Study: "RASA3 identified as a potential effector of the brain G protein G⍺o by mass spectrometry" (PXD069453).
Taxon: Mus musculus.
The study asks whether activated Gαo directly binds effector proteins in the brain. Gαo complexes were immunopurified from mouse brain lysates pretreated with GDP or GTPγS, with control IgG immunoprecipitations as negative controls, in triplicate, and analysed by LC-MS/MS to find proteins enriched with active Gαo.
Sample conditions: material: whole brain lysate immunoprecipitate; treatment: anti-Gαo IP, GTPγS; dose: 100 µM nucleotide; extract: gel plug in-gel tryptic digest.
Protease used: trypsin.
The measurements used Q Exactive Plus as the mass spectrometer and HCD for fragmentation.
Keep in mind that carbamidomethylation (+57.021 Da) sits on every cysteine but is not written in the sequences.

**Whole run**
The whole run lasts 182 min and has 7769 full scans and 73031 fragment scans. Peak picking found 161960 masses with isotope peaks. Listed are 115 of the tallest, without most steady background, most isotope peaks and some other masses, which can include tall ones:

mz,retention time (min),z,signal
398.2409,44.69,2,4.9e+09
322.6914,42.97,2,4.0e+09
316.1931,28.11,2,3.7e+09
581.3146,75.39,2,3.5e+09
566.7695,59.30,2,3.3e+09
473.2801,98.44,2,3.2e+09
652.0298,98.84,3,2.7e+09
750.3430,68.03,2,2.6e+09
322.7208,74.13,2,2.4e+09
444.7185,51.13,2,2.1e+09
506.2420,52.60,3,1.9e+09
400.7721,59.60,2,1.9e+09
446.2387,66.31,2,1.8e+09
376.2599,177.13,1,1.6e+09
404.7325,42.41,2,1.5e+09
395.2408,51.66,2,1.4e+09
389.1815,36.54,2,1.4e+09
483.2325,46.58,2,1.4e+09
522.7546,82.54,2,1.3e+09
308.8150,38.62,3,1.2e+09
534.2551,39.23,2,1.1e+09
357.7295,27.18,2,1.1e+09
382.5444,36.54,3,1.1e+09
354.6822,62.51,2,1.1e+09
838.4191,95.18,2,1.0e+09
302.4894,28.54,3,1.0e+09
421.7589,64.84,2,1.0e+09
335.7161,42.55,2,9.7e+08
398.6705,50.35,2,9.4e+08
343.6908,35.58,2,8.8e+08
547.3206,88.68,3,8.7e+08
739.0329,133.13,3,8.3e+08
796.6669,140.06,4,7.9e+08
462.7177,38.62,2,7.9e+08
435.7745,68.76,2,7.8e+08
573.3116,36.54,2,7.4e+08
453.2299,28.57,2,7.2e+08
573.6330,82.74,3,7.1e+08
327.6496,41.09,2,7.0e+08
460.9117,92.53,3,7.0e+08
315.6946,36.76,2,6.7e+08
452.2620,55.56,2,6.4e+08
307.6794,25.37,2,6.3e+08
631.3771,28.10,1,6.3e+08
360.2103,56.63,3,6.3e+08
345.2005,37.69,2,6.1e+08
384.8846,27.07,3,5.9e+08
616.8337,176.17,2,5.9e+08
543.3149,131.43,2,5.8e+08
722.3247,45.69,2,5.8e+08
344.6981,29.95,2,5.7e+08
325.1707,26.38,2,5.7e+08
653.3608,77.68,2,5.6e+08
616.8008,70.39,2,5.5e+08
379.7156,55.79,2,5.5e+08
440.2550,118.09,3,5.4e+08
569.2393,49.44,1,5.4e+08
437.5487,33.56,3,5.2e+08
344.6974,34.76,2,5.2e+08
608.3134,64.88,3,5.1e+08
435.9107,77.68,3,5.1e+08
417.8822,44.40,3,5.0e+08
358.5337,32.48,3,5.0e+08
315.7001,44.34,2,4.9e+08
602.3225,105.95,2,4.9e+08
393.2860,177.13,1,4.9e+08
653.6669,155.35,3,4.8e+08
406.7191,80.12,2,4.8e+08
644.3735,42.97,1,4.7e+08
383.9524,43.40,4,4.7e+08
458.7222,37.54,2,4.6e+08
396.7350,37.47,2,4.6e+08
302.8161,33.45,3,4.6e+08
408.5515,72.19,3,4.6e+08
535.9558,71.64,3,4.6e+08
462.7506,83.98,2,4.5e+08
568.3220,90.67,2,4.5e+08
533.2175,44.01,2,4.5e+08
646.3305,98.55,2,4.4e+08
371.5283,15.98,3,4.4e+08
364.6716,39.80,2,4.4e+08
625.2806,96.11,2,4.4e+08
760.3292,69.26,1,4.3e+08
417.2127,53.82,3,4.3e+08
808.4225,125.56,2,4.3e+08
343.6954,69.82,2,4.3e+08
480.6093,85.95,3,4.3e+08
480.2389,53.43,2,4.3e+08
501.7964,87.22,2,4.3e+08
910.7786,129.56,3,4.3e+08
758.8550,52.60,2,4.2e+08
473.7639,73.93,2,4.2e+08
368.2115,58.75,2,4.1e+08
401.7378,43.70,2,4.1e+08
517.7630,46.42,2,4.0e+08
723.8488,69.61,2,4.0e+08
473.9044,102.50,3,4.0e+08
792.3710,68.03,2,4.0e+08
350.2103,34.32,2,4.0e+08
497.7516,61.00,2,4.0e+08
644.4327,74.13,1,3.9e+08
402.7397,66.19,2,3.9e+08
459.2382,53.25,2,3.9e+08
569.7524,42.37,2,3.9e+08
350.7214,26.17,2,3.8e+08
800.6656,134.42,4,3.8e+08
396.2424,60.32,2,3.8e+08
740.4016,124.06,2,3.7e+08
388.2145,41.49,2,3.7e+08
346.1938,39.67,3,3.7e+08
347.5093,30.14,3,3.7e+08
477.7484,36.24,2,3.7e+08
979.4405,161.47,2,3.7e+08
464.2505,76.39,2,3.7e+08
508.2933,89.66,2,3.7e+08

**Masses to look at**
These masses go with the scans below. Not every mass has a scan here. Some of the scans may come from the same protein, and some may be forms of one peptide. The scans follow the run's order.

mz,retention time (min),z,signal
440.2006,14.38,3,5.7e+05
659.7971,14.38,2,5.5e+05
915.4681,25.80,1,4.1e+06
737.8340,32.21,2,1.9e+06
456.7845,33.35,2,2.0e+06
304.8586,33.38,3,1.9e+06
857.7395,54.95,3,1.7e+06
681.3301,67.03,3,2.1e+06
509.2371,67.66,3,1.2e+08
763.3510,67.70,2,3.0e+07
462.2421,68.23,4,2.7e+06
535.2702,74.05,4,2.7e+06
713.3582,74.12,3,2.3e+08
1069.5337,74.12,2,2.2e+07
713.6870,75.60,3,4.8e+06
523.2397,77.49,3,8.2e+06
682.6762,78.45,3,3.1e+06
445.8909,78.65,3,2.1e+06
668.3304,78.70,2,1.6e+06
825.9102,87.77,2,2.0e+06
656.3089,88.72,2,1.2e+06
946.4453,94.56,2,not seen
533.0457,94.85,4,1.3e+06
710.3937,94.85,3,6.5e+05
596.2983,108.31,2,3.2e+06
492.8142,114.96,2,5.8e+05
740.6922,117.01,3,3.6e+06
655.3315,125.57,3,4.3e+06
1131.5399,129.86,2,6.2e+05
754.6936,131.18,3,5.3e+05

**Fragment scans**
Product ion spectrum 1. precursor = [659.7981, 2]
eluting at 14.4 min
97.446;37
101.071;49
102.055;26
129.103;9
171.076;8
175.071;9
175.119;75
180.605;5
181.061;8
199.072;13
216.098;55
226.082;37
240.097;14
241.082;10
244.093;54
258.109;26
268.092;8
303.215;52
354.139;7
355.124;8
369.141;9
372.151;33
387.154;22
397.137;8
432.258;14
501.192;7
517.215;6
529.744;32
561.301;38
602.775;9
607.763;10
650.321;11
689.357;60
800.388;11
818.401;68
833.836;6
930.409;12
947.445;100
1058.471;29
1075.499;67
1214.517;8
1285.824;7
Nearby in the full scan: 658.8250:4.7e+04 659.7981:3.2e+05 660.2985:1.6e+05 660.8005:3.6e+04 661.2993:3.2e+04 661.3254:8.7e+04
Assignments: 175.119 (y_1), 303.215 (y_2), 432.258 (y_3), 561.301 (y_4), 689.357 (y_5), 818.401 (y_6), 947.445 (y_7), 1075.499 (y_8), 602.775 (y_9^2), 244.093 (b_2), 372.151 (b_3), 501.192 (b_4), 800.388 (y_6-H2O), 930.409 (y_7-NH3), 1058.471 (y_8-NH3), 529.744 (y_8-NH3^2), 226.082 (b_2-H2O), 354.139 (b_3-H2O), 355.124 (b_3-NH3), 216.098 (a_2), 240.097 (int EQ-H2O), 258.109 (int EQ), 369.141 (int EQE-H2O), 387.154 (int EQE), 101.071 (imm(Q)), 102.055 (imm(E))
Candidates:
- NEQEEQEEKR (prob. 0.99)
Protein: Phosphatase and actin regulator 1 (Phactr1, Q2M3X8)

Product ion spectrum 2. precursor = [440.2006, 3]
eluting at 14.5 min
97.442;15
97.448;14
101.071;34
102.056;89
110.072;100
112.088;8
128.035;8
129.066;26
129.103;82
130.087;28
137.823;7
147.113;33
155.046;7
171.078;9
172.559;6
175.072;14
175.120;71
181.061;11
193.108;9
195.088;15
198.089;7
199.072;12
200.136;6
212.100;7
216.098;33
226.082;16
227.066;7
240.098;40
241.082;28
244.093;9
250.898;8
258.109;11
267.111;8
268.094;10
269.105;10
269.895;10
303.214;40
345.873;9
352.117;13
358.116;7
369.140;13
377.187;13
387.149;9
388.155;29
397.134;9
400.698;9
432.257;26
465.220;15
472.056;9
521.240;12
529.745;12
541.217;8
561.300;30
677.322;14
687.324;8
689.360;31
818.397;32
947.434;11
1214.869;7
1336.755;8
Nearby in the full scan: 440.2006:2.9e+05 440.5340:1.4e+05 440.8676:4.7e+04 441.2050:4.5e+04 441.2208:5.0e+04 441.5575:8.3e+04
Same neutral mass as scan 1, at another charge and at about the same time. Recurring here: scan 1's b_2, y_1, y_2, y_3, y_4, y_5, y_6 and y_7.
Assignments: 175.120 (y_1), 303.214 (y_2), 432.257 (y_3), 561.300 (y_4), 689.360 (y_5), 818.397 (y_6), 947.434 (y_7), 244.093 (b_2), 400.698 (y_6-H2O^2), 465.220 (y_7-H2O^2), 529.745 (y_8-NH3^2), 226.082 (b_2-H2O), 227.066 (b_2-NH3), 216.098 (a_2), 369.140 (int EQE-H2O), 387.149 (int EQE), 101.071 (imm(Q)), 102.056 (imm(E)), 112.088 (imm(R-NH3))
Candidates:
- NEQEEQEEKR (prob. 0.99)
Protein: Phosphatase and actin regulator 1 (Phactr1, Q2M3X8)

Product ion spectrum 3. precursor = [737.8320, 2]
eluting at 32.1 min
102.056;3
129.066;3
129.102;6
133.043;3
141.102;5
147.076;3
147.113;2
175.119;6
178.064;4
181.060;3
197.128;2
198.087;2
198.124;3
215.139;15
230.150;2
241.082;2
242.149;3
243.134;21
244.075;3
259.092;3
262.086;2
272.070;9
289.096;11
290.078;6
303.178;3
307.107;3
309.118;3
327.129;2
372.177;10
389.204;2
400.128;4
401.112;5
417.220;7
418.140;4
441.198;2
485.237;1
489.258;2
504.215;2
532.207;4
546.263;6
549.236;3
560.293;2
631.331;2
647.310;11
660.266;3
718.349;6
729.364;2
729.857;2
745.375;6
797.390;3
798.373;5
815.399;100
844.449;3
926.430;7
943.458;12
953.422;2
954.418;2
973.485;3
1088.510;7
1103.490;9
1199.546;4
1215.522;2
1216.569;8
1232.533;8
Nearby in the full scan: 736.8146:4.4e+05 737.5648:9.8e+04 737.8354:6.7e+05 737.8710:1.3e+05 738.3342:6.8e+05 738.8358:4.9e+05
Assignments: 175.119 (y_1), 303.178 (y_2), 417.220 (y_3), 546.263 (y_4), 647.310 (y_5), 718.349 (y_6), 815.399 (y_7), 943.458 (y_8), 1103.490 (y_9), 1232.533 (y_10), 243.134 (b_2), 372.177 (b_3), 532.207 (b_4), 660.266 (b_5), 797.390 (y_7-H2O), 798.373 (y_7-NH3), 926.430 (y_8-NH3), 215.139 (a_2), 504.215 (a_4), 241.082 (int EE-H2O), 259.092 (int EE), 262.086 (int EC-CO), 272.070 (int EC-H2O), 289.096 (int CQ), 290.078 (int EC), 400.128 (int ECQ-H2O), 418.140 (int ECQ), 102.056 (imm(E)), 133.043 (imm(C(cam)))
Candidates:
- LEECQPATENQR (prob. 0.99)
Protein: Rho GTPase-activating protein 23 (Arhgap23, Q69ZH9)

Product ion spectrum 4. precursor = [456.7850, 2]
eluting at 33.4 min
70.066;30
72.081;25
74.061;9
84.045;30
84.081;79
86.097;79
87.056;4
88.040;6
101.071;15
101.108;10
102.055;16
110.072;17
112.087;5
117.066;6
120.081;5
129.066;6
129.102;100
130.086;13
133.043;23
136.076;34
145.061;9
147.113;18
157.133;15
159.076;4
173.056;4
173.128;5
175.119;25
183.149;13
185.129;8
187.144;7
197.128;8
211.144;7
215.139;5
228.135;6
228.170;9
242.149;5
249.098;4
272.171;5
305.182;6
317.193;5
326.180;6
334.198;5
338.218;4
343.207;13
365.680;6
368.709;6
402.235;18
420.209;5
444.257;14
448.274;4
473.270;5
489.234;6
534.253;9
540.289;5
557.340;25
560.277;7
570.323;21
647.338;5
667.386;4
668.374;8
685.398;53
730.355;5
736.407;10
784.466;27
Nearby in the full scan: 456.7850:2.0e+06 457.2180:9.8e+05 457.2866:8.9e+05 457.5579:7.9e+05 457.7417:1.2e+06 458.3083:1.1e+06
Assignments: 175.119 (y_1), 343.207 (y_3), 444.257 (y_4), 557.340 (y_5), 685.398 (y_6), 784.466 (y_7), 228.170 (b_2), 326.180 (y_3-NH3), 667.386 (y_6-H2O), 668.374 (y_6-NH3), 334.198 (y_6-H2O^2), 211.144 (b_2-NH3), 338.218 (b_3-H2O), 101.108 (a_1), 448.274 (precursor-NH3^2), 70.066 (imm(P)), 72.081 (imm(V)), 74.061 (imm(T)), 84.045 (imm(Q-NH3)), 84.081 (imm(K-NH3)), 86.097 (imm(L/I)), 101.071 (imm(Q)), 112.087 (imm(R-NH3))
Candidates:
- KVQLTPAR (prob. 0.99)
Protein: Rho GTPase-activating protein 23 (Arhgap23, Q69ZH9)

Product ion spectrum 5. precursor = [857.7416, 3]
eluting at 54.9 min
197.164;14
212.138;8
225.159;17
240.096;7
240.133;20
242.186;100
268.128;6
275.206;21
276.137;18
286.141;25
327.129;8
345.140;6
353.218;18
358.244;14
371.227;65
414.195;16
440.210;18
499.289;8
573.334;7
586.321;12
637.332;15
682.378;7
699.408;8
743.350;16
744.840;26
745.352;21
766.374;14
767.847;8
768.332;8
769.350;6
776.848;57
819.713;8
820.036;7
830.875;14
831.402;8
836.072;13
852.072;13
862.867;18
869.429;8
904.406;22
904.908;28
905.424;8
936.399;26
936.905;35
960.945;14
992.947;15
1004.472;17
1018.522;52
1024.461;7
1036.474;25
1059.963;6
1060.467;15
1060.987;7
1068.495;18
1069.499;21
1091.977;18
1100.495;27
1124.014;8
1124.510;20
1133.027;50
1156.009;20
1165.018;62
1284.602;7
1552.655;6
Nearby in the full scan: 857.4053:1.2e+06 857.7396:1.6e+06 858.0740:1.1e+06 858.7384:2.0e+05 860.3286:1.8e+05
Assignments: nothing assigned
Candidates: unknown

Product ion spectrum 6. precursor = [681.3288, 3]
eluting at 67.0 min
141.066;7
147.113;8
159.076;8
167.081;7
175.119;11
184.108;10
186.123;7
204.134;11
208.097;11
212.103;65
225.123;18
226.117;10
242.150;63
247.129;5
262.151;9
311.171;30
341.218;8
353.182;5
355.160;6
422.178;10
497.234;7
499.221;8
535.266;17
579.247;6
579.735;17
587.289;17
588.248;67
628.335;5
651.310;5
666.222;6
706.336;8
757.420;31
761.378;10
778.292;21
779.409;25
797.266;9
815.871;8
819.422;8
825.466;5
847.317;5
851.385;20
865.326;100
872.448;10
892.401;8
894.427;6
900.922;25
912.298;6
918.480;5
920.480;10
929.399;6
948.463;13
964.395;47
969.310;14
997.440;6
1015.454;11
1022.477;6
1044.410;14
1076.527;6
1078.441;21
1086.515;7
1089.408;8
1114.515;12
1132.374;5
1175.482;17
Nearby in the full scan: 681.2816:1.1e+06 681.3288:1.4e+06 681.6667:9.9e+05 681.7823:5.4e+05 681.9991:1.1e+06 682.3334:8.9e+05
Assignments: 147.113 (y_1), 204.134 (y_2), 757.420 (y_7), 894.427 (y_8), 815.871 (y_14^2), 851.385 (y_15^2), 900.922 (y_16^2), 242.150 (b_2), 341.218 (b_3), 186.123 (y_2-H2O), 892.401 (y_16-NH3^2), 225.123 (b_2-NH3)
Candidates:
- LQVASDENYKDPTNLQGK and a sodium ion in place of a proton (+21.982 Da), position not fixed by the fragments (prob. 0.40)
- other (prob. 0.60)
Protein: Spectrin alpha chain, non-erythrocytic 1 (Sptan1, P16546), if the peptide is right

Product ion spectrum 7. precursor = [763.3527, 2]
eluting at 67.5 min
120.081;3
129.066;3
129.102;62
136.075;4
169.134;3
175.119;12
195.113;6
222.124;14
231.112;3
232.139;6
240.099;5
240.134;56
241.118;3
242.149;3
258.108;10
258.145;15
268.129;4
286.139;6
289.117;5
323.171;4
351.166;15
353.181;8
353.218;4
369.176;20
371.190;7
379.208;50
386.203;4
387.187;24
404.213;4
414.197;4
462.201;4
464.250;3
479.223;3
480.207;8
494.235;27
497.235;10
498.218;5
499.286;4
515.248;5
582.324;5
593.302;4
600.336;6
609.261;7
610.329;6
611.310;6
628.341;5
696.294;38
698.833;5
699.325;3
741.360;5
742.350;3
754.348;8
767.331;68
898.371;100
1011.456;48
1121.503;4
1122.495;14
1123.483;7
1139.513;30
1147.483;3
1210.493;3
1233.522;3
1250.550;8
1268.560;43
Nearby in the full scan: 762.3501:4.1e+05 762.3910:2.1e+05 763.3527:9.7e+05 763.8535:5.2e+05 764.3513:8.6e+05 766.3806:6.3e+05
Assignments: 175.119 (y_1), 232.139 (y_2), 379.208 (y_3), 494.235 (y_4), 609.261 (y_5), 696.294 (y_6), 767.331 (y_7), 898.371 (y_8), 1011.456 (y_9), 1139.513 (y_10), 1268.560 (y_11), 698.833 (y_12^2), 258.145 (b_2), 387.187 (b_3), 515.248 (b_4), 1147.483 (b_10), 1121.503 (y_10-H2O), 1122.495 (y_10-NH3), 1250.550 (y_11-H2O), 240.134 (b_2-H2O), 241.118 (b_2-NH3), 369.176 (b_3-H2O), 497.235 (b_4-H2O), 498.218 (b_4-NH3), 741.360 (b_6-H2O), 742.350 (b_6-NH3), 754.348 (precursor-H2O^2), 240.099 (int EQ-H2O), 242.149 (int QL), 258.108 (int EQ), 353.181 (int EQL-H2O), 371.190 (int EQL), 386.203 (int KEQ), 499.286 (int KEQL), 120.081 (imm(F))
Candidates:
- EKEQLMASDDFGR (prob. 0.99)
Protein: Spectrin alpha chain, non-erythrocytic 1 (Sptan1, P16546)

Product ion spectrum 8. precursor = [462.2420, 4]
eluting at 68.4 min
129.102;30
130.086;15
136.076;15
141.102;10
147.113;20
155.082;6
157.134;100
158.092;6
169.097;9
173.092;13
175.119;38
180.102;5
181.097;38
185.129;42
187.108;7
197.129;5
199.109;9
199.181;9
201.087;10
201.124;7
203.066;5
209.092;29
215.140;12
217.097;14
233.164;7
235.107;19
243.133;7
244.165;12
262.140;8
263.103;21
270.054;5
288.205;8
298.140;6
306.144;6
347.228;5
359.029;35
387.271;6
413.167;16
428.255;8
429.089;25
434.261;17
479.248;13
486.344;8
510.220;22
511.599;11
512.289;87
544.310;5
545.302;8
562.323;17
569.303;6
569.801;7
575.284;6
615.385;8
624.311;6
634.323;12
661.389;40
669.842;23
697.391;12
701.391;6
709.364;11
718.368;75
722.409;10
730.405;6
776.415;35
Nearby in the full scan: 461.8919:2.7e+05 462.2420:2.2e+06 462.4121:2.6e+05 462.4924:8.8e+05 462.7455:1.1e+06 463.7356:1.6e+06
Assignments: 175.119 (y_1), 288.205 (y_2), 387.271 (y_3), 486.344 (y_4), 615.385 (y_5), 730.405 (y_6), 512.289 (y_8^2), 569.801 (y_9^2), 634.323 (y_10^2), 669.842 (y_11^2), 718.368 (y_12^2), 479.248 (y_12^3), 511.599 (y_13^3), 185.129 (b_2), 158.092 (y_1-NH3), 709.364 (y_12-H2O^2), 157.134 (a_2), 141.102 (int PA-CO), 169.097 (int PA), 173.092 (int AE-CO), 201.087 (int AE), 215.140 (int LE-CO), 243.133 (int LE), 298.140 (int PAE), 413.167 (int PAED), 510.220 (int PPAED)
Candidates:
- ALEPPAEDHRDEVVLR (prob. 0.99)
Protein: Rho GTPase-activating protein 23 (Arhgap23, Q69ZH9)

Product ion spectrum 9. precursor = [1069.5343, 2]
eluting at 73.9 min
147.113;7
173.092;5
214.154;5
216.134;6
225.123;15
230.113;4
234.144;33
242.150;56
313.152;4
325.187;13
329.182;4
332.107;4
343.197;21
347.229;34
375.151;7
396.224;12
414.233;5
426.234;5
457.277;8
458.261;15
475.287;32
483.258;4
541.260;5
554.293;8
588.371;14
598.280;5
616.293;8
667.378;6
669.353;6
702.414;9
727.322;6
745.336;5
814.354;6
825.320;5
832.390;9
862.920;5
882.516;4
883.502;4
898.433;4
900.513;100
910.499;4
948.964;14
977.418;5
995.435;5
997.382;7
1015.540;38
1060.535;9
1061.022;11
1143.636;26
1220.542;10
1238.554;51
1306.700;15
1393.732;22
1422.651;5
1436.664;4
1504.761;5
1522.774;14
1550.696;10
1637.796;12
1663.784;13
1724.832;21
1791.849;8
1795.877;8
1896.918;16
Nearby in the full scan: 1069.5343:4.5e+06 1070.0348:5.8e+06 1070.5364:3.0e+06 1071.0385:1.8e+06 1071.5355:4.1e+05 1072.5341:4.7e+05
Assignments: 147.113 (y_1), 234.144 (y_2), 347.229 (y_3), 475.287 (y_4), 588.371 (y_5), 702.414 (y_6), 900.513 (y_8), 1015.540 (y_9), 1143.636 (y_10), 1306.700 (y_11), 1393.732 (y_12), 1522.774 (y_13), 1637.796 (y_14), 1724.832 (y_15), 862.920 (y_15^2), 1795.877 (y_16), 898.433 (y_16^2), 1896.918 (y_17), 948.964 (y_17^2), 242.150 (b_2), 343.197 (b_3), 414.233 (b_4), 616.293 (b_6), 745.336 (b_7), 995.435 (b_9), 1238.554 (b_11), 1436.664 (b_13), 1550.696 (b_14), 1663.784 (b_15), 832.390 (b_15^2), 1791.849 (b_16), 216.134 (y_2-H2O), 457.277 (y_4-H2O), 458.261 (y_4-NH3), 1504.761 (y_13-H2O), 225.123 (b_2-NH3), 325.187 (b_3-H2O), 396.224 (b_4-H2O), 483.258 (b_5-H2O), 598.280 (b_6-H2O), 727.322 (b_7-H2O), 814.354 (b_8-H2O), 977.418 (b_9-H2O), 1220.542 (b_11-H2O), 214.154 (a_2), 1060.535 (precursor-H2O^2), 1061.022 (precursor-NH3^2), 173.092 (int TA), 230.113 (int QT), 313.152 (int PTN), 329.182 (int TNI), 332.107 (int SDE), 375.151 (int TASD), 426.234 (int PTNI), 554.293 (int PTNIQ), 667.378 (int PTNIQL)
Candidates:
- LQTASDESYKDPTNIQLSK (prob. 0.99)
Protein: a variant or close relative of Spectrin alpha chain, non-erythrocytic 1 (Sptan1, P16546)

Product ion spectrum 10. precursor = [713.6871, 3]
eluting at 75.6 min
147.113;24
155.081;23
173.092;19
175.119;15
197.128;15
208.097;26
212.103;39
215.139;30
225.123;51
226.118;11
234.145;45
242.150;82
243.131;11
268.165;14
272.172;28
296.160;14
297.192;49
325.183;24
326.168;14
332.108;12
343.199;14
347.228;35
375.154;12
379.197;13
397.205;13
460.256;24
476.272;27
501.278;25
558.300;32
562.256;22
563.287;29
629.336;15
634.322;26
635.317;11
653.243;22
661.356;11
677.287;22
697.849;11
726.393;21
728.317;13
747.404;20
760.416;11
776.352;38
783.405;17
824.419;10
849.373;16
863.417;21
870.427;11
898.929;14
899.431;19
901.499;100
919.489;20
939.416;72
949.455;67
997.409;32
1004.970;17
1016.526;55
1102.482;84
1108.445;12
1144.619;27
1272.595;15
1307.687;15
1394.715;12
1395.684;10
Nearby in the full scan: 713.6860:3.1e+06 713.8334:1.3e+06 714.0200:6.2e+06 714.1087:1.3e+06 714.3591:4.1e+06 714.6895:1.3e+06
Relative to scan 9, this peptide measures about 0.99 Da heavier. Recurring here: that scan's b_2, b_3, y_1, y_2 and y_3. Moved by the same mass: that scan's y_4 to 476.272, y_8 to 901.499, y_9 to 1016.526, y_10 to 1144.619, y_11 to 1307.687.
Assignments: 147.113 (y_1), 234.145 (y_2), 347.228 (y_3), 476.272 (y_4), 901.499 (y_8), 1016.526 (y_9), 1144.619 (y_10), 1307.687 (y_11), 1394.715 (y_12), 863.417 (y_15^2), 898.929 (y_16^2), 949.455 (y_17^2), 242.150 (b_2), 343.199 (b_3), 1004.970 (y_18-NH3^2), 225.123 (b_2-NH3), 325.183 (b_3-H2O), 326.168 (b_3-NH3), 397.205 (b_4-NH3), 155.081 (int TA-H2O), 173.092 (int TA), 215.139 (int IQ[Deamidated]-CO), 243.131 (int IQ[Deamidated]), 332.108 (int SDE), 375.154 (int TASD), 379.197 (int SYK), 899.431 (y_16^2 isotope)
Candidates:
- LQTASDESYKDPTNIQ[Deamidated]LSK (prob. 0.90)
- LQTASDESYKDPTN[Deamidated]IQLSK (prob. 0.05)
Same sequence; the site is what is uncertain.
Protein: a variant or close relative of Spectrin alpha chain, non-erythrocytic 1 (Sptan1, P16546)

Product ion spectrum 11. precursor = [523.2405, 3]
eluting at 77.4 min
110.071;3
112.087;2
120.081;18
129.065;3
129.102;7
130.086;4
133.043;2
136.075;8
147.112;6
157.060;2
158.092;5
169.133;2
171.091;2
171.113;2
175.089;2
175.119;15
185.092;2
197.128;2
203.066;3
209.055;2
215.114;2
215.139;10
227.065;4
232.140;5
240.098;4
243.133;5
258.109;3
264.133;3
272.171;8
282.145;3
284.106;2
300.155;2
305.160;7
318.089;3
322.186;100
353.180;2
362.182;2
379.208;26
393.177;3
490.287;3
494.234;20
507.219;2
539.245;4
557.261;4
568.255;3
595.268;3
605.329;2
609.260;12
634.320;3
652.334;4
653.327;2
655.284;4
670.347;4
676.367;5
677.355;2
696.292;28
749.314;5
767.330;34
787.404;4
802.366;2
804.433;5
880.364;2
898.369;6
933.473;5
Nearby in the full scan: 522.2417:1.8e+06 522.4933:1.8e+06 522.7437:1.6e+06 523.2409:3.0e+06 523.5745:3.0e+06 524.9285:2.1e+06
Against scan 7, the neutral mass is about 42.01 Da heavier. Recurring here: scan 7's y_1, y_2, y_3, y_4, y_5, y_6, y_7 and y_8. Moved by the same mass: that scan's b_2 to 300.155, b_4 to 557.261.
Assignments: 175.119 (y_1), 232.140 (y_2), 379.208 (y_3), 494.234 (y_4), 609.260 (y_5), 696.292 (y_6), 767.330 (y_7), 898.369 (y_8), 300.155 (b_2), 557.261 (b_4), 158.092 (y_1-NH3), 215.114 (y_2-NH3), 362.182 (y_3-NH3), 749.314 (y_7-H2O), 880.364 (y_8-H2O), 282.145 (b_2-H2O), 539.245 (b_4-H2O), 652.334 (b_5-H2O), 203.066 (int SD), 240.098 (int EQ-H2O), 258.109 (int EQ), 112.087 (imm(R-NH3)), 120.081 (imm(F))
Candidates:
- [Acetyl]-EKEQLMASDDFGR (prob. 0.75)
- EK[Acetyl]EQLMASDDFGR (prob. 0.15)
Same sequence; the site is what is uncertain.
Protein: Spectrin alpha chain, non-erythrocytic 1 (Sptan1, P16546)

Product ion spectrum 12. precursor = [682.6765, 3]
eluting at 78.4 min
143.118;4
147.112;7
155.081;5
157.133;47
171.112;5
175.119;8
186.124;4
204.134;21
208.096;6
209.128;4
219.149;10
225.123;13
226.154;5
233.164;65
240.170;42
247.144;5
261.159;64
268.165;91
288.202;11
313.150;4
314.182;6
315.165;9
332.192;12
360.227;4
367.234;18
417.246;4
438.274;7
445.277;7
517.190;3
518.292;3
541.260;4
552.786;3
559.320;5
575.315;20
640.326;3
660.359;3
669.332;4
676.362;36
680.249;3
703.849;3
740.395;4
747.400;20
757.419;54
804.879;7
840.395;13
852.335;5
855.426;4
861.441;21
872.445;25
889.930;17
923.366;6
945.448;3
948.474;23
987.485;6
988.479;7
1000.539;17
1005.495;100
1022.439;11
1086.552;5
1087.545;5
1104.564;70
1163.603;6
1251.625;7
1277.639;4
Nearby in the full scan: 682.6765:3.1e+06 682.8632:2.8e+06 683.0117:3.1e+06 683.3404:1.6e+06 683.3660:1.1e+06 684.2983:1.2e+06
Assignments: 147.112 (y_1), 204.134 (y_2), 332.192 (y_3), 445.277 (y_4), 559.320 (y_5), 757.419 (y_7), 872.445 (y_8), 1000.539 (y_9), 1163.603 (y_10), 1277.639 (y_11), 703.849 (y_12^2), 804.879 (y_14^2), 840.395 (y_15^2), 889.930 (y_16^2), 268.165 (b_2), 367.234 (b_3), 438.274 (b_4), 640.326 (b_6), 186.124 (y_2-H2O), 314.182 (y_3-H2O), 315.165 (y_3-NH3), 740.395 (y_7-NH3), 855.426 (y_8-NH3), 945.448 (y_17-NH3^2), 240.170 (a_2), 313.150 (int PTN)
Candidates:
- [Delta:H(2)C(2)]-LQVASDENYKDPTNLQGK (prob. 0.90)
Protein: Spectrin alpha chain, non-erythrocytic 1 (Sptan1, P16546)

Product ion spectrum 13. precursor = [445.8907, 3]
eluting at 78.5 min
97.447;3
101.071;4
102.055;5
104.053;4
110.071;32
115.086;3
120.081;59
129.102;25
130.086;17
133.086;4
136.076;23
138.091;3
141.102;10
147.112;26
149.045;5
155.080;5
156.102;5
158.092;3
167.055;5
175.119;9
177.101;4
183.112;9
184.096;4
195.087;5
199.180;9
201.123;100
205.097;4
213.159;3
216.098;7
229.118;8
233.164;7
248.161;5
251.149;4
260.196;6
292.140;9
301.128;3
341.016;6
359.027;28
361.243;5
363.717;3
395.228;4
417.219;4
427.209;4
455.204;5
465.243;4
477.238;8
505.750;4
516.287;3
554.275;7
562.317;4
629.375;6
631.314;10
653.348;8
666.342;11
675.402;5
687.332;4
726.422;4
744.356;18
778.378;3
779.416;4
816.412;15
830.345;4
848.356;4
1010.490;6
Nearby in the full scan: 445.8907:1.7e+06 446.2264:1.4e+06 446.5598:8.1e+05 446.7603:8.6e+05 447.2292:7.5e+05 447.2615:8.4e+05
Assignments: 147.112 (y_1), 260.196 (y_2), 361.243 (y_3), 653.348 (y_5), 816.412 (y_6), 477.238 (y_7^2), 1010.490 (y_8), 505.750 (y_8^2), 554.275 (y_9^2), 229.118 (b_2), 129.102 (y_1-H2O), 130.086 (y_1-NH3), 201.123 (a_2), 155.080 (int PG), 195.087 (int GH), 292.140 (int PGH), 301.128 (int HY), 455.204 (int PGHY), 102.055 (imm(E)), 110.071 (imm(H)), 136.076 (imm(Y))
Candidates:
- DLPGHYYETLK (prob. 0.99)
Protein: Rho GTPase-activating protein 23 (Arhgap23, Q69ZH9)

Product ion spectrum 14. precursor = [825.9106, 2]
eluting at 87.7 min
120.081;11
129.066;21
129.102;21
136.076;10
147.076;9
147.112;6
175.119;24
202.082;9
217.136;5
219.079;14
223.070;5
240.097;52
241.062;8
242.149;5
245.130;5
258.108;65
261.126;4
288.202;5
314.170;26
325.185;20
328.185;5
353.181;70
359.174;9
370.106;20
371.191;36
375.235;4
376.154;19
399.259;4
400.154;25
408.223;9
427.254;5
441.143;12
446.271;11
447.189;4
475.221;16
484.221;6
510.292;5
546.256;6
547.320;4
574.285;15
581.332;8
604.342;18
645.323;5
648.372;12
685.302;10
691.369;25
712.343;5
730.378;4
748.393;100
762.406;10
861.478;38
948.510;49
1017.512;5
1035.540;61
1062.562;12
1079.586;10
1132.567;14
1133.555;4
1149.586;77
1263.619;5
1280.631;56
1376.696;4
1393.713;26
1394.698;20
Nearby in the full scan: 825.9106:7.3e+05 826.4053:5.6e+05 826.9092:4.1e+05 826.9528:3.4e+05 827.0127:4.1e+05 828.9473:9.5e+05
Assignments: 175.119 (y_1), 288.202 (y_2), 375.235 (y_3), 446.271 (y_4), 547.320 (y_5), 604.342 (y_6), 691.369 (y_7), 748.393 (y_8), 861.478 (y_9), 948.510 (y_10), 1035.540 (y_11), 1149.586 (y_12), 1280.631 (y_13), 1393.713 (y_14), 258.108 (b_2), 371.191 (b_3), 730.378 (y_8-H2O), 1132.567 (y_12-NH3), 1376.696 (y_14-NH3), 240.097 (b_2-H2O), 353.181 (b_3-H2O), 484.221 (b_4-H2O), 685.302 (b_6-H2O), 202.082 (int NS), 217.136 (int LM-CO), 242.149 (int QL), 245.130 (int LM), 359.174 (int LMN)
Candidates:
- EQLMNSSLGSGTASLR (prob. 0.99)
Protein: Disks large homolog 4 (Dlg4, Q62108)

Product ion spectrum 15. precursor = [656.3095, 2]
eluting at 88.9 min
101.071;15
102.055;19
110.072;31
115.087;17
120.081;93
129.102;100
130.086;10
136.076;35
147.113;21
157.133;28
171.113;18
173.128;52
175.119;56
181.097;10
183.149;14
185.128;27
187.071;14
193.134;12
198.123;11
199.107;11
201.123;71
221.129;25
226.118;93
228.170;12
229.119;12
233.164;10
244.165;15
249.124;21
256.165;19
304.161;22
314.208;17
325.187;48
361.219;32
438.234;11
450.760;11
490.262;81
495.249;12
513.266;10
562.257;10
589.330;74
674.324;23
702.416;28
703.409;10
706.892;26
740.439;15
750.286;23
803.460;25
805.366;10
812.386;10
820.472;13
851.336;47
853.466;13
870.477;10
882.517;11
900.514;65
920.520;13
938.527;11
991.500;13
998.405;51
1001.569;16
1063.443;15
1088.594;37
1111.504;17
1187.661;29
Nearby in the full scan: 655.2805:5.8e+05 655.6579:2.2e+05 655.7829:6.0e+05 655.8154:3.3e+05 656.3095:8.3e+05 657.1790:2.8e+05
Assignments: 175.119 (y_1), 304.161 (y_2), 750.286 (y_6), 851.336 (y_7), 998.405 (y_8), 201.123 (b_2), 314.208 (b_3), 173.128 (a_2), 102.055 (imm(E)), 120.081 (imm(F))
Candidates:
- SLLFTSEDDER (prob. 0.99)
Protein: Carbonic anhydrase 7 (Ca7, Q9ERQ8)

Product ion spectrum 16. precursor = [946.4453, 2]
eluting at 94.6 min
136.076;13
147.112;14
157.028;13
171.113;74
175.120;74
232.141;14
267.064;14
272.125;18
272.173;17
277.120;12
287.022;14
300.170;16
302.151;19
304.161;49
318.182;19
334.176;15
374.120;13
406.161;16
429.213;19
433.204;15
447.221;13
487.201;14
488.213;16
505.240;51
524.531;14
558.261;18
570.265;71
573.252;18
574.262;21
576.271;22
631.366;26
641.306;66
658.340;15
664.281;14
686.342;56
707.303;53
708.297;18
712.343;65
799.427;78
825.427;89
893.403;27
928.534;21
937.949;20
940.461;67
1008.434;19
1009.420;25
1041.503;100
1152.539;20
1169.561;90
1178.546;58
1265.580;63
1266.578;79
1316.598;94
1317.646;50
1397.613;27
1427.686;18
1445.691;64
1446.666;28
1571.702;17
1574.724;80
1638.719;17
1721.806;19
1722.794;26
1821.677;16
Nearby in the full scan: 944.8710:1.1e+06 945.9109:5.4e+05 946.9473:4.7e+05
Assignments: 175.120 (y_1), 304.161 (y_2), 433.204 (y_3), 570.265 (y_4), 641.306 (y_5), 712.343 (y_6), 825.427 (y_7), 940.461 (y_8), 1041.503 (y_9), 1169.561 (y_10), 1445.691 (y_12), 1574.724 (y_13), 1721.806 (y_14), 171.113 (b_1), 318.182 (b_2), 447.221 (b_3), 576.271 (b_4), 1152.539 (y_10-NH3), 1427.686 (y_12-H2O), 300.170 (b_2-H2O), 429.213 (b_3-H2O), 558.261 (b_4-H2O), 1571.702 (b_13-NH3), 937.949 (precursor-NH3^2), 277.120 (int FE), 406.161 (int FEE)
Candidates:
- [Acetyl]-KFEEFQTDLAAHEER (prob. 0.90)
Protein: Spectrin alpha chain, non-erythrocytic 1 (Sptan1, P16546)

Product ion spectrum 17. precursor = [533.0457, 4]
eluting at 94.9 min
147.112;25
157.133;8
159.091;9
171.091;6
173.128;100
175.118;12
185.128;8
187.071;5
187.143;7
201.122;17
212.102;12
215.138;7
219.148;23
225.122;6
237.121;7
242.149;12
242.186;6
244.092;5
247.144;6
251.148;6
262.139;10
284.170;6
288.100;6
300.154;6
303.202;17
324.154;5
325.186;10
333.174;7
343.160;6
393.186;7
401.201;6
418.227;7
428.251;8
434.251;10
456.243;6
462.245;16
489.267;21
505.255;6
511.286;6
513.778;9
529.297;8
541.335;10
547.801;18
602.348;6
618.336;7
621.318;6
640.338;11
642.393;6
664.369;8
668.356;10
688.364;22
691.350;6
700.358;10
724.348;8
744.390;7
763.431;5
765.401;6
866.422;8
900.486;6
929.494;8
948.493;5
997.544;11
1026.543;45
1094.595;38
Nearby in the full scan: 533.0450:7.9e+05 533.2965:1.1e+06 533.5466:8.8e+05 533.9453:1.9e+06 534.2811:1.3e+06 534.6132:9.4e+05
Assignments: 147.112 (y_1), 303.202 (y_3), 418.227 (y_4), 489.267 (y_5), 602.348 (y_6), 929.494 (y_9), 1026.543 (y_10), 513.778 (y_10^2), 744.390 (y_14^2), 242.186 (b_2), 428.251 (b_4), 541.335 (b_5), 401.201 (y_4-NH3), 456.243 (y_9-H2O^2), 505.255 (y_10-NH3^2), 244.092 (int ADG), 300.154 (int GEL), 324.154 (int PPE), 325.186 (int PNL), 343.160 (int ADGV), 462.245 (int PNLH)
Candidates:
- LKGELTPNLHPPETIADGVK (prob. 0.99)
Protein: Serine racemase (Srr, Q9QZX7)

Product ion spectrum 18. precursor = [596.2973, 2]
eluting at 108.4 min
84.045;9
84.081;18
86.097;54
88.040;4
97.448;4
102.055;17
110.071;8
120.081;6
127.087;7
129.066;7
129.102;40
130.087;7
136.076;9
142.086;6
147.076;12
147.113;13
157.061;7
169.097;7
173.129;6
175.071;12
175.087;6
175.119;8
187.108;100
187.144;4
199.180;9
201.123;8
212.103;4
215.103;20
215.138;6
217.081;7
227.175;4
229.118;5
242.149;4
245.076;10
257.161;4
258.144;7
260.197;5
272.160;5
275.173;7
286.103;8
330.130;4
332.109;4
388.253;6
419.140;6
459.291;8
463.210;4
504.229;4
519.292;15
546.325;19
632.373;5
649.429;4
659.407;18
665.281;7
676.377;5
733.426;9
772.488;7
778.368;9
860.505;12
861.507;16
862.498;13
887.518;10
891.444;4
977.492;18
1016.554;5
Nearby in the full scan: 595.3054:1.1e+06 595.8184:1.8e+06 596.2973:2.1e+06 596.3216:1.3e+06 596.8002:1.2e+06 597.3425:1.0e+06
Assignments: 147.113 (y_1), 260.197 (y_2), 519.292 (y_4), 632.373 (y_5), 733.426 (y_6), 977.492 (y_8), 215.103 (b_2), 330.130 (b_3), 129.102 (y_1-H2O), 130.087 (y_1-NH3), 88.040 (a_1), 187.108 (a_2), 272.160 (int TIG), 84.045 (imm(E-H2O)), 84.081 (imm(K-NH3)), 86.097 (imm(L/I)), 102.055 (imm(E))
Candidates:
- DVDETIGW[Oxidation]IK (prob. 0.75)
- other (prob. 0.25)
Protein: Spectrin alpha chain, non-erythrocytic 1 (Sptan1, P16546), if the peptide is right

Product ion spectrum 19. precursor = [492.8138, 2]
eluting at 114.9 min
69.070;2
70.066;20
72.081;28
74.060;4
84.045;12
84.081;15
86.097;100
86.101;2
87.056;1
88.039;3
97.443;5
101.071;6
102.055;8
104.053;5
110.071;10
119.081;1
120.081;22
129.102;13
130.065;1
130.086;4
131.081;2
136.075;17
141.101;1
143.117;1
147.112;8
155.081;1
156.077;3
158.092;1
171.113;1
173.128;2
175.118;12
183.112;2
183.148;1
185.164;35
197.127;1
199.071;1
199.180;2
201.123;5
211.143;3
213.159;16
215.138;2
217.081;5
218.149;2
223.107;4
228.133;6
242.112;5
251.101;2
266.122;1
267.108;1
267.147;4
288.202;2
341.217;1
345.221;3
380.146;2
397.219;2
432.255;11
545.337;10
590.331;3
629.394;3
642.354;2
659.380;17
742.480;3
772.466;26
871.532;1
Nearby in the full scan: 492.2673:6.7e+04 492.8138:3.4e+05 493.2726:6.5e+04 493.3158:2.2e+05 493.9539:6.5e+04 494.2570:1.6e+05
Assignments: 175.118 (y_1), 288.202 (y_2), 345.221 (y_3), 432.255 (y_4), 545.337 (y_5), 659.380 (y_6), 772.466 (y_7), 871.532 (y_8), 213.159 (b_2), 158.092 (y_1-NH3), 642.354 (y_6-NH3), 185.164 (a_2), 143.117 (int GL-CO), 171.113 (int GL), 173.128 (int IS-CO), 183.112 (int IS-H2O), 201.123 (int IS), 228.133 (int IN), 341.217 (int INI), 72.081 (imm(V)), 86.097 (imm(L/I)), 87.056 (imm(N))
Candidates:
- LVINISGLR (prob. 0.98)
Protein: Potassium voltage-gated channel subfamily A member 6 (Kcna6, Q61923)

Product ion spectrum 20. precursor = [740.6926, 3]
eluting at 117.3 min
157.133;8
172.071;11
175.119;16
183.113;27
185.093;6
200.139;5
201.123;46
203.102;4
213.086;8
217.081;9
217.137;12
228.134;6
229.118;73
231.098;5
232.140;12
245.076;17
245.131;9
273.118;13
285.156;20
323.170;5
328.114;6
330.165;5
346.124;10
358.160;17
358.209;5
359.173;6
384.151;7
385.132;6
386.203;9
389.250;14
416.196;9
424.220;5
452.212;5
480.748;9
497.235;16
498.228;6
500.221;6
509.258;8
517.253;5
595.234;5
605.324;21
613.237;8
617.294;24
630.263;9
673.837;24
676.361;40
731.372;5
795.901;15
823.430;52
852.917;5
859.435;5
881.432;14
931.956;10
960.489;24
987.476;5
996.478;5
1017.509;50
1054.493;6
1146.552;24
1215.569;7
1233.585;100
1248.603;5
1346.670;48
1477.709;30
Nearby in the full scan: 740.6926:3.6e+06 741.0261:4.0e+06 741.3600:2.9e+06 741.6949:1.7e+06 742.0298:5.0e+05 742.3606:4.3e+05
Assignments: 175.119 (y_1), 389.250 (y_3), 605.324 (y_5), 676.361 (y_6), 823.430 (y_7), 960.489 (y_8), 480.748 (y_8^2), 1017.509 (y_9), 509.258 (y_9^2), 1146.552 (y_10), 1233.585 (y_11), 617.294 (y_11^2), 1346.670 (y_12), 673.837 (y_12^2), 1477.709 (y_13), 795.901 (y_14^2), 852.917 (y_15^2), 881.432 (y_16^2), 931.956 (y_17^2), 996.478 (y_18^2), 229.118 (b_2), 358.160 (b_3), 987.476 (b_9), 1215.569 (y_11-H2O), 201.123 (a_2), 330.165 (a_3), 172.071 (int GN), 200.139 (int NL-CO), 203.102 (int ET-CO), 213.086 (int ET-H2O), 217.081 (int SE), 217.137 (int LM-CO), 228.134 (int NL), 231.098 (int ET), 245.076 (int DE), 245.131 (int LM), 273.118 (int TGN), 285.156 (int GNL), 328.114 (int DET-H2O), 346.124 (int DET), 359.173 (int NLM), 386.203 (int TGNL), 416.196 (int GNLM)
Candidates:
- LDETGNLMISEGHFASETIR (prob. 0.99)
Protein: Spectrin alpha chain, non-erythrocytic 1 (Sptan1, P16546)

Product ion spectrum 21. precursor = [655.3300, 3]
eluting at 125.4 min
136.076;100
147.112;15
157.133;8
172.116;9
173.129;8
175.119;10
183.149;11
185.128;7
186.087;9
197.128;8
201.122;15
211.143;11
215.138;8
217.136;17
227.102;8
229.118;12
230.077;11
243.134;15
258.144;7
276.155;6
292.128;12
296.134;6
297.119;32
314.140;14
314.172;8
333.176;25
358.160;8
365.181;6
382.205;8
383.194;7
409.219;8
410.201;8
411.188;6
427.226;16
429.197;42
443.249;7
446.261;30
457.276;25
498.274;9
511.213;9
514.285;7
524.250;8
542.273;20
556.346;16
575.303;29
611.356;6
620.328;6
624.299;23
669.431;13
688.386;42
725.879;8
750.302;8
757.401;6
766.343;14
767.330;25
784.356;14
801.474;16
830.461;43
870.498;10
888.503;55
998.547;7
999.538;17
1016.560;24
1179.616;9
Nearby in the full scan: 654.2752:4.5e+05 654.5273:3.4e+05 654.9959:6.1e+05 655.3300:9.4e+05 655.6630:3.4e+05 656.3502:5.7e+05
Assignments: 147.112 (y_1), 276.155 (y_2), 333.176 (y_3), 446.261 (y_4), 575.303 (y_5), 688.386 (y_6), 801.474 (y_7), 888.503 (y_8), 1016.560 (y_9), 1179.616 (y_10), 186.087 (b_2), 427.226 (b_4), 784.356 (b_7), 258.144 (y_2-H2O), 870.498 (y_8-H2O), 998.547 (y_9-H2O), 999.538 (y_9-NH3), 296.134 (b_3-H2O), 297.119 (b_3-NH3), 409.219 (b_4-H2O), 410.201 (b_4-NH3), 524.250 (b_5-H2O), 766.343 (b_7-H2O), 767.330 (b_7-NH3), 173.129 (int SL-CO), 201.122 (int SL), 215.138 (int LE-CO), 229.118 (int ID), 230.077 (int DN), 243.134 (int LE), 292.128 (int QY), 429.197 (int ELGE), 443.249 (int SLLE), 136.076 (imm(Y))
Candidates:
- QGQIDNQYQSLLELGEK picked at isotope +1 (prob. 0.90)
Protein: a variant or close relative of Spectrin alpha chain, non-erythrocytic 1 (Sptan1, P16546)

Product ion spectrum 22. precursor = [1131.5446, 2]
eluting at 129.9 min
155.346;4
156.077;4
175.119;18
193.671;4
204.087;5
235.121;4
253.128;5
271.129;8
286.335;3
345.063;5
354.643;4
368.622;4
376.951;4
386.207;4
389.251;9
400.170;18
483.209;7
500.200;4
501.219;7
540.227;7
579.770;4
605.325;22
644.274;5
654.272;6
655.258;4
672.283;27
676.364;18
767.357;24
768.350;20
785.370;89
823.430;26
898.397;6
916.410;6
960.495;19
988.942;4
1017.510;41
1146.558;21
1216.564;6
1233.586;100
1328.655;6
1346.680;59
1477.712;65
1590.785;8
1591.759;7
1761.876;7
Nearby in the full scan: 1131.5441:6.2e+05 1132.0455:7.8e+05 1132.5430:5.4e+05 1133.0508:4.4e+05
Assignments: 175.119 (y_1), 389.251 (y_3), 605.325 (y_5), 676.364 (y_6), 823.430 (y_7), 960.495 (y_8), 1017.510 (y_9), 1146.558 (y_10), 1233.586 (y_11), 1346.680 (y_12), 1477.712 (y_13), 1590.785 (y_14), 1761.876 (y_16), 271.129 (b_2), 400.170 (b_3), 501.219 (b_4), 672.283 (b_6), 785.370 (b_7), 916.410 (b_8), 1216.564 (y_11-NH3), 1328.655 (y_12-H2O), 483.209 (b_4-H2O), 540.227 (b_5-H2O), 654.272 (b_6-H2O), 655.258 (b_6-NH3), 767.357 (b_7-H2O), 768.350 (b_7-NH3), 898.397 (b_8-H2O), 386.207 (int TGNL)
Candidates:
- [Acetyl]-LDETGNLMISEGHFASETIR (prob. 0.40)
- other (prob. 0.60)
Protein: Spectrin alpha chain, non-erythrocytic 1 (Sptan1, P16546), if the peptide is right

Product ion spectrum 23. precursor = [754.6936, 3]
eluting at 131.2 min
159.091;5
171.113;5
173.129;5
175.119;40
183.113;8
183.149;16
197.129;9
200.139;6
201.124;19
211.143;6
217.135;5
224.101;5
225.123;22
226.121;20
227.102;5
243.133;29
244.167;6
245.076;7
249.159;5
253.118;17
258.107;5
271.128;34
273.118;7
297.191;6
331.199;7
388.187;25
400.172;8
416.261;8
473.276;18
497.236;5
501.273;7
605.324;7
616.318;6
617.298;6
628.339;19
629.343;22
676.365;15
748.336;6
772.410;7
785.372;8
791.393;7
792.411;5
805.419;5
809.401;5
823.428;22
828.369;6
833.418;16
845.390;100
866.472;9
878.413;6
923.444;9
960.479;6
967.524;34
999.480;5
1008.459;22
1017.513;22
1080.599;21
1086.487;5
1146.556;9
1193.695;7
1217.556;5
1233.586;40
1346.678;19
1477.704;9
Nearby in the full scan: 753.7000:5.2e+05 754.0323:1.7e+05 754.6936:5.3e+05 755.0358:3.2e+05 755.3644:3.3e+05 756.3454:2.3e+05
Relative to scan 20, this peptide measures about 42.00 Da heavier. Shared peaks include that scan's y_7, y_8, y_9, y_10, y_11, y_11^2, y_12 and y_13. Moved by the same mass: scan 20's b_2 to 271.128, b_3 to 400.172.
Assignments: 175.119 (y_1), 605.324 (y_5), 676.365 (y_6), 823.428 (y_7), 960.479 (y_8), 1017.513 (y_9), 1146.556 (y_10), 1233.586 (y_11), 617.298 (y_11^2), 1346.678 (y_12), 1477.704 (y_13), 271.128 (b_2), 400.172 (b_3), 785.372 (b_7), 501.273 (y_4-NH3), 805.419 (y_7-H2O), 923.444 (y_17-NH3^2), 253.118 (b_2-H2O), 243.133 (a_2), 273.118 (int TGN)
Candidates:
- [Acetyl]-LDETGNLMISEGHFASETIR (prob. 0.85)
- other (prob. 0.15)
Protein: Spectrin alpha chain, non-erythrocytic 1 (Sptan1, P16546)

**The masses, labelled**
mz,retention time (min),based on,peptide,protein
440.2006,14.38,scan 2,NEQEEQEEKR,Phactr1
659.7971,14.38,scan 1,NEQEEQEEKR,Phactr1
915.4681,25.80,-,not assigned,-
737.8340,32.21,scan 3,LEECQPATENQR,Arhgap23
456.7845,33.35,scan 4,KVQLTPAR,Arhgap23
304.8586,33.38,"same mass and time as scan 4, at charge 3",KVQLTPAR,Arhgap23
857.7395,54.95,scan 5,not assigned,-
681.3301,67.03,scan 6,"LQVASDENYKDPTNLQGK and a sodium ion in place of a proton (+21.982 Da), position not fixed by the fragments (only a guess)","Sptan1, if the peptide is right"
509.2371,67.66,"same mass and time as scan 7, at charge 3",EKEQLMASDDFGR,Sptan1
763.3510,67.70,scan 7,EKEQLMASDDFGR,Sptan1
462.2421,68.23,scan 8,ALEPPAEDHRDEVVLR,Arhgap23
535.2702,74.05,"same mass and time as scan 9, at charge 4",LQTASDESYKDPTNIQLSK,a variant or close relative of Sptan1
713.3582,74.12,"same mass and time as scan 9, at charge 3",LQTASDESYKDPTNIQLSK,a variant or close relative of Sptan1
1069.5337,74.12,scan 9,LQTASDESYKDPTNIQLSK,a variant or close relative of Sptan1
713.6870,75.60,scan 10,LQTASDESYKDPTNIQ[Deamidated]LSK (site uncertain),a variant or close relative of Sptan1
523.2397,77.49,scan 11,[Acetyl]-EKEQLMASDDFGR (site uncertain),Sptan1
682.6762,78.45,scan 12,[Delta:H(2)C(2)]-LQVASDENYKDPTNLQGK,Sptan1
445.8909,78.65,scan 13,DLPGHYYETLK,Arhgap23
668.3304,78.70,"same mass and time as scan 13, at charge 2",DLPGHYYETLK,Arhgap23
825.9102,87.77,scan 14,EQLMNSSLGSGTASLR,Dlg4
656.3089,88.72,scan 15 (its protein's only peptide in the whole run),SLLFTSEDDER,Ca7 (rests on one peptide)
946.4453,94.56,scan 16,[Acetyl]-KFEEFQTDLAAHEER,Sptan1
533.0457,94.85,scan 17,LKGELTPNLHPPETIADGVK,Srr
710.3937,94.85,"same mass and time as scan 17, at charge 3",LKGELTPNLHPPETIADGVK,Srr
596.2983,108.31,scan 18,DVDETIGW[Oxidation]IK (uncertain),"Sptan1, if the peptide is right"
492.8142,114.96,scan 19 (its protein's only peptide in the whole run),LVINISGLR,Kcna6 (rests on one peptide)
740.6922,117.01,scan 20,LDETGNLMISEGHFASETIR,Sptan1
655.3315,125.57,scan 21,QGQIDNQYQSLLELGEK picked at isotope +1,a variant or close relative of Sptan1
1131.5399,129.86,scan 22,[Acetyl]-LDETGNLMISEGHFASETIR (only a guess),"Sptan1, if the peptide is right"
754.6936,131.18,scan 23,[Acetyl]-LDETGNLMISEGHFASETIR,Sptan1

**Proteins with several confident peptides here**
- Scans 3, 4, 8 and 13: 4 peptides of Rho GTPase-activating protein 23 (Arhgap23, Q69ZH9). These scans cover residues 475-490, 498-505, 903-914 and 1019-1029 of its 1483 residues.
- Scans 7, 9, 10, 11, 12, 16, 20, 21 and 23: 6 peptides of Spectrin alpha chain, non-erythrocytic 1 (Sptan1, P16546) or of its close relatives. Scans 6, 18 and 22 may belong here too.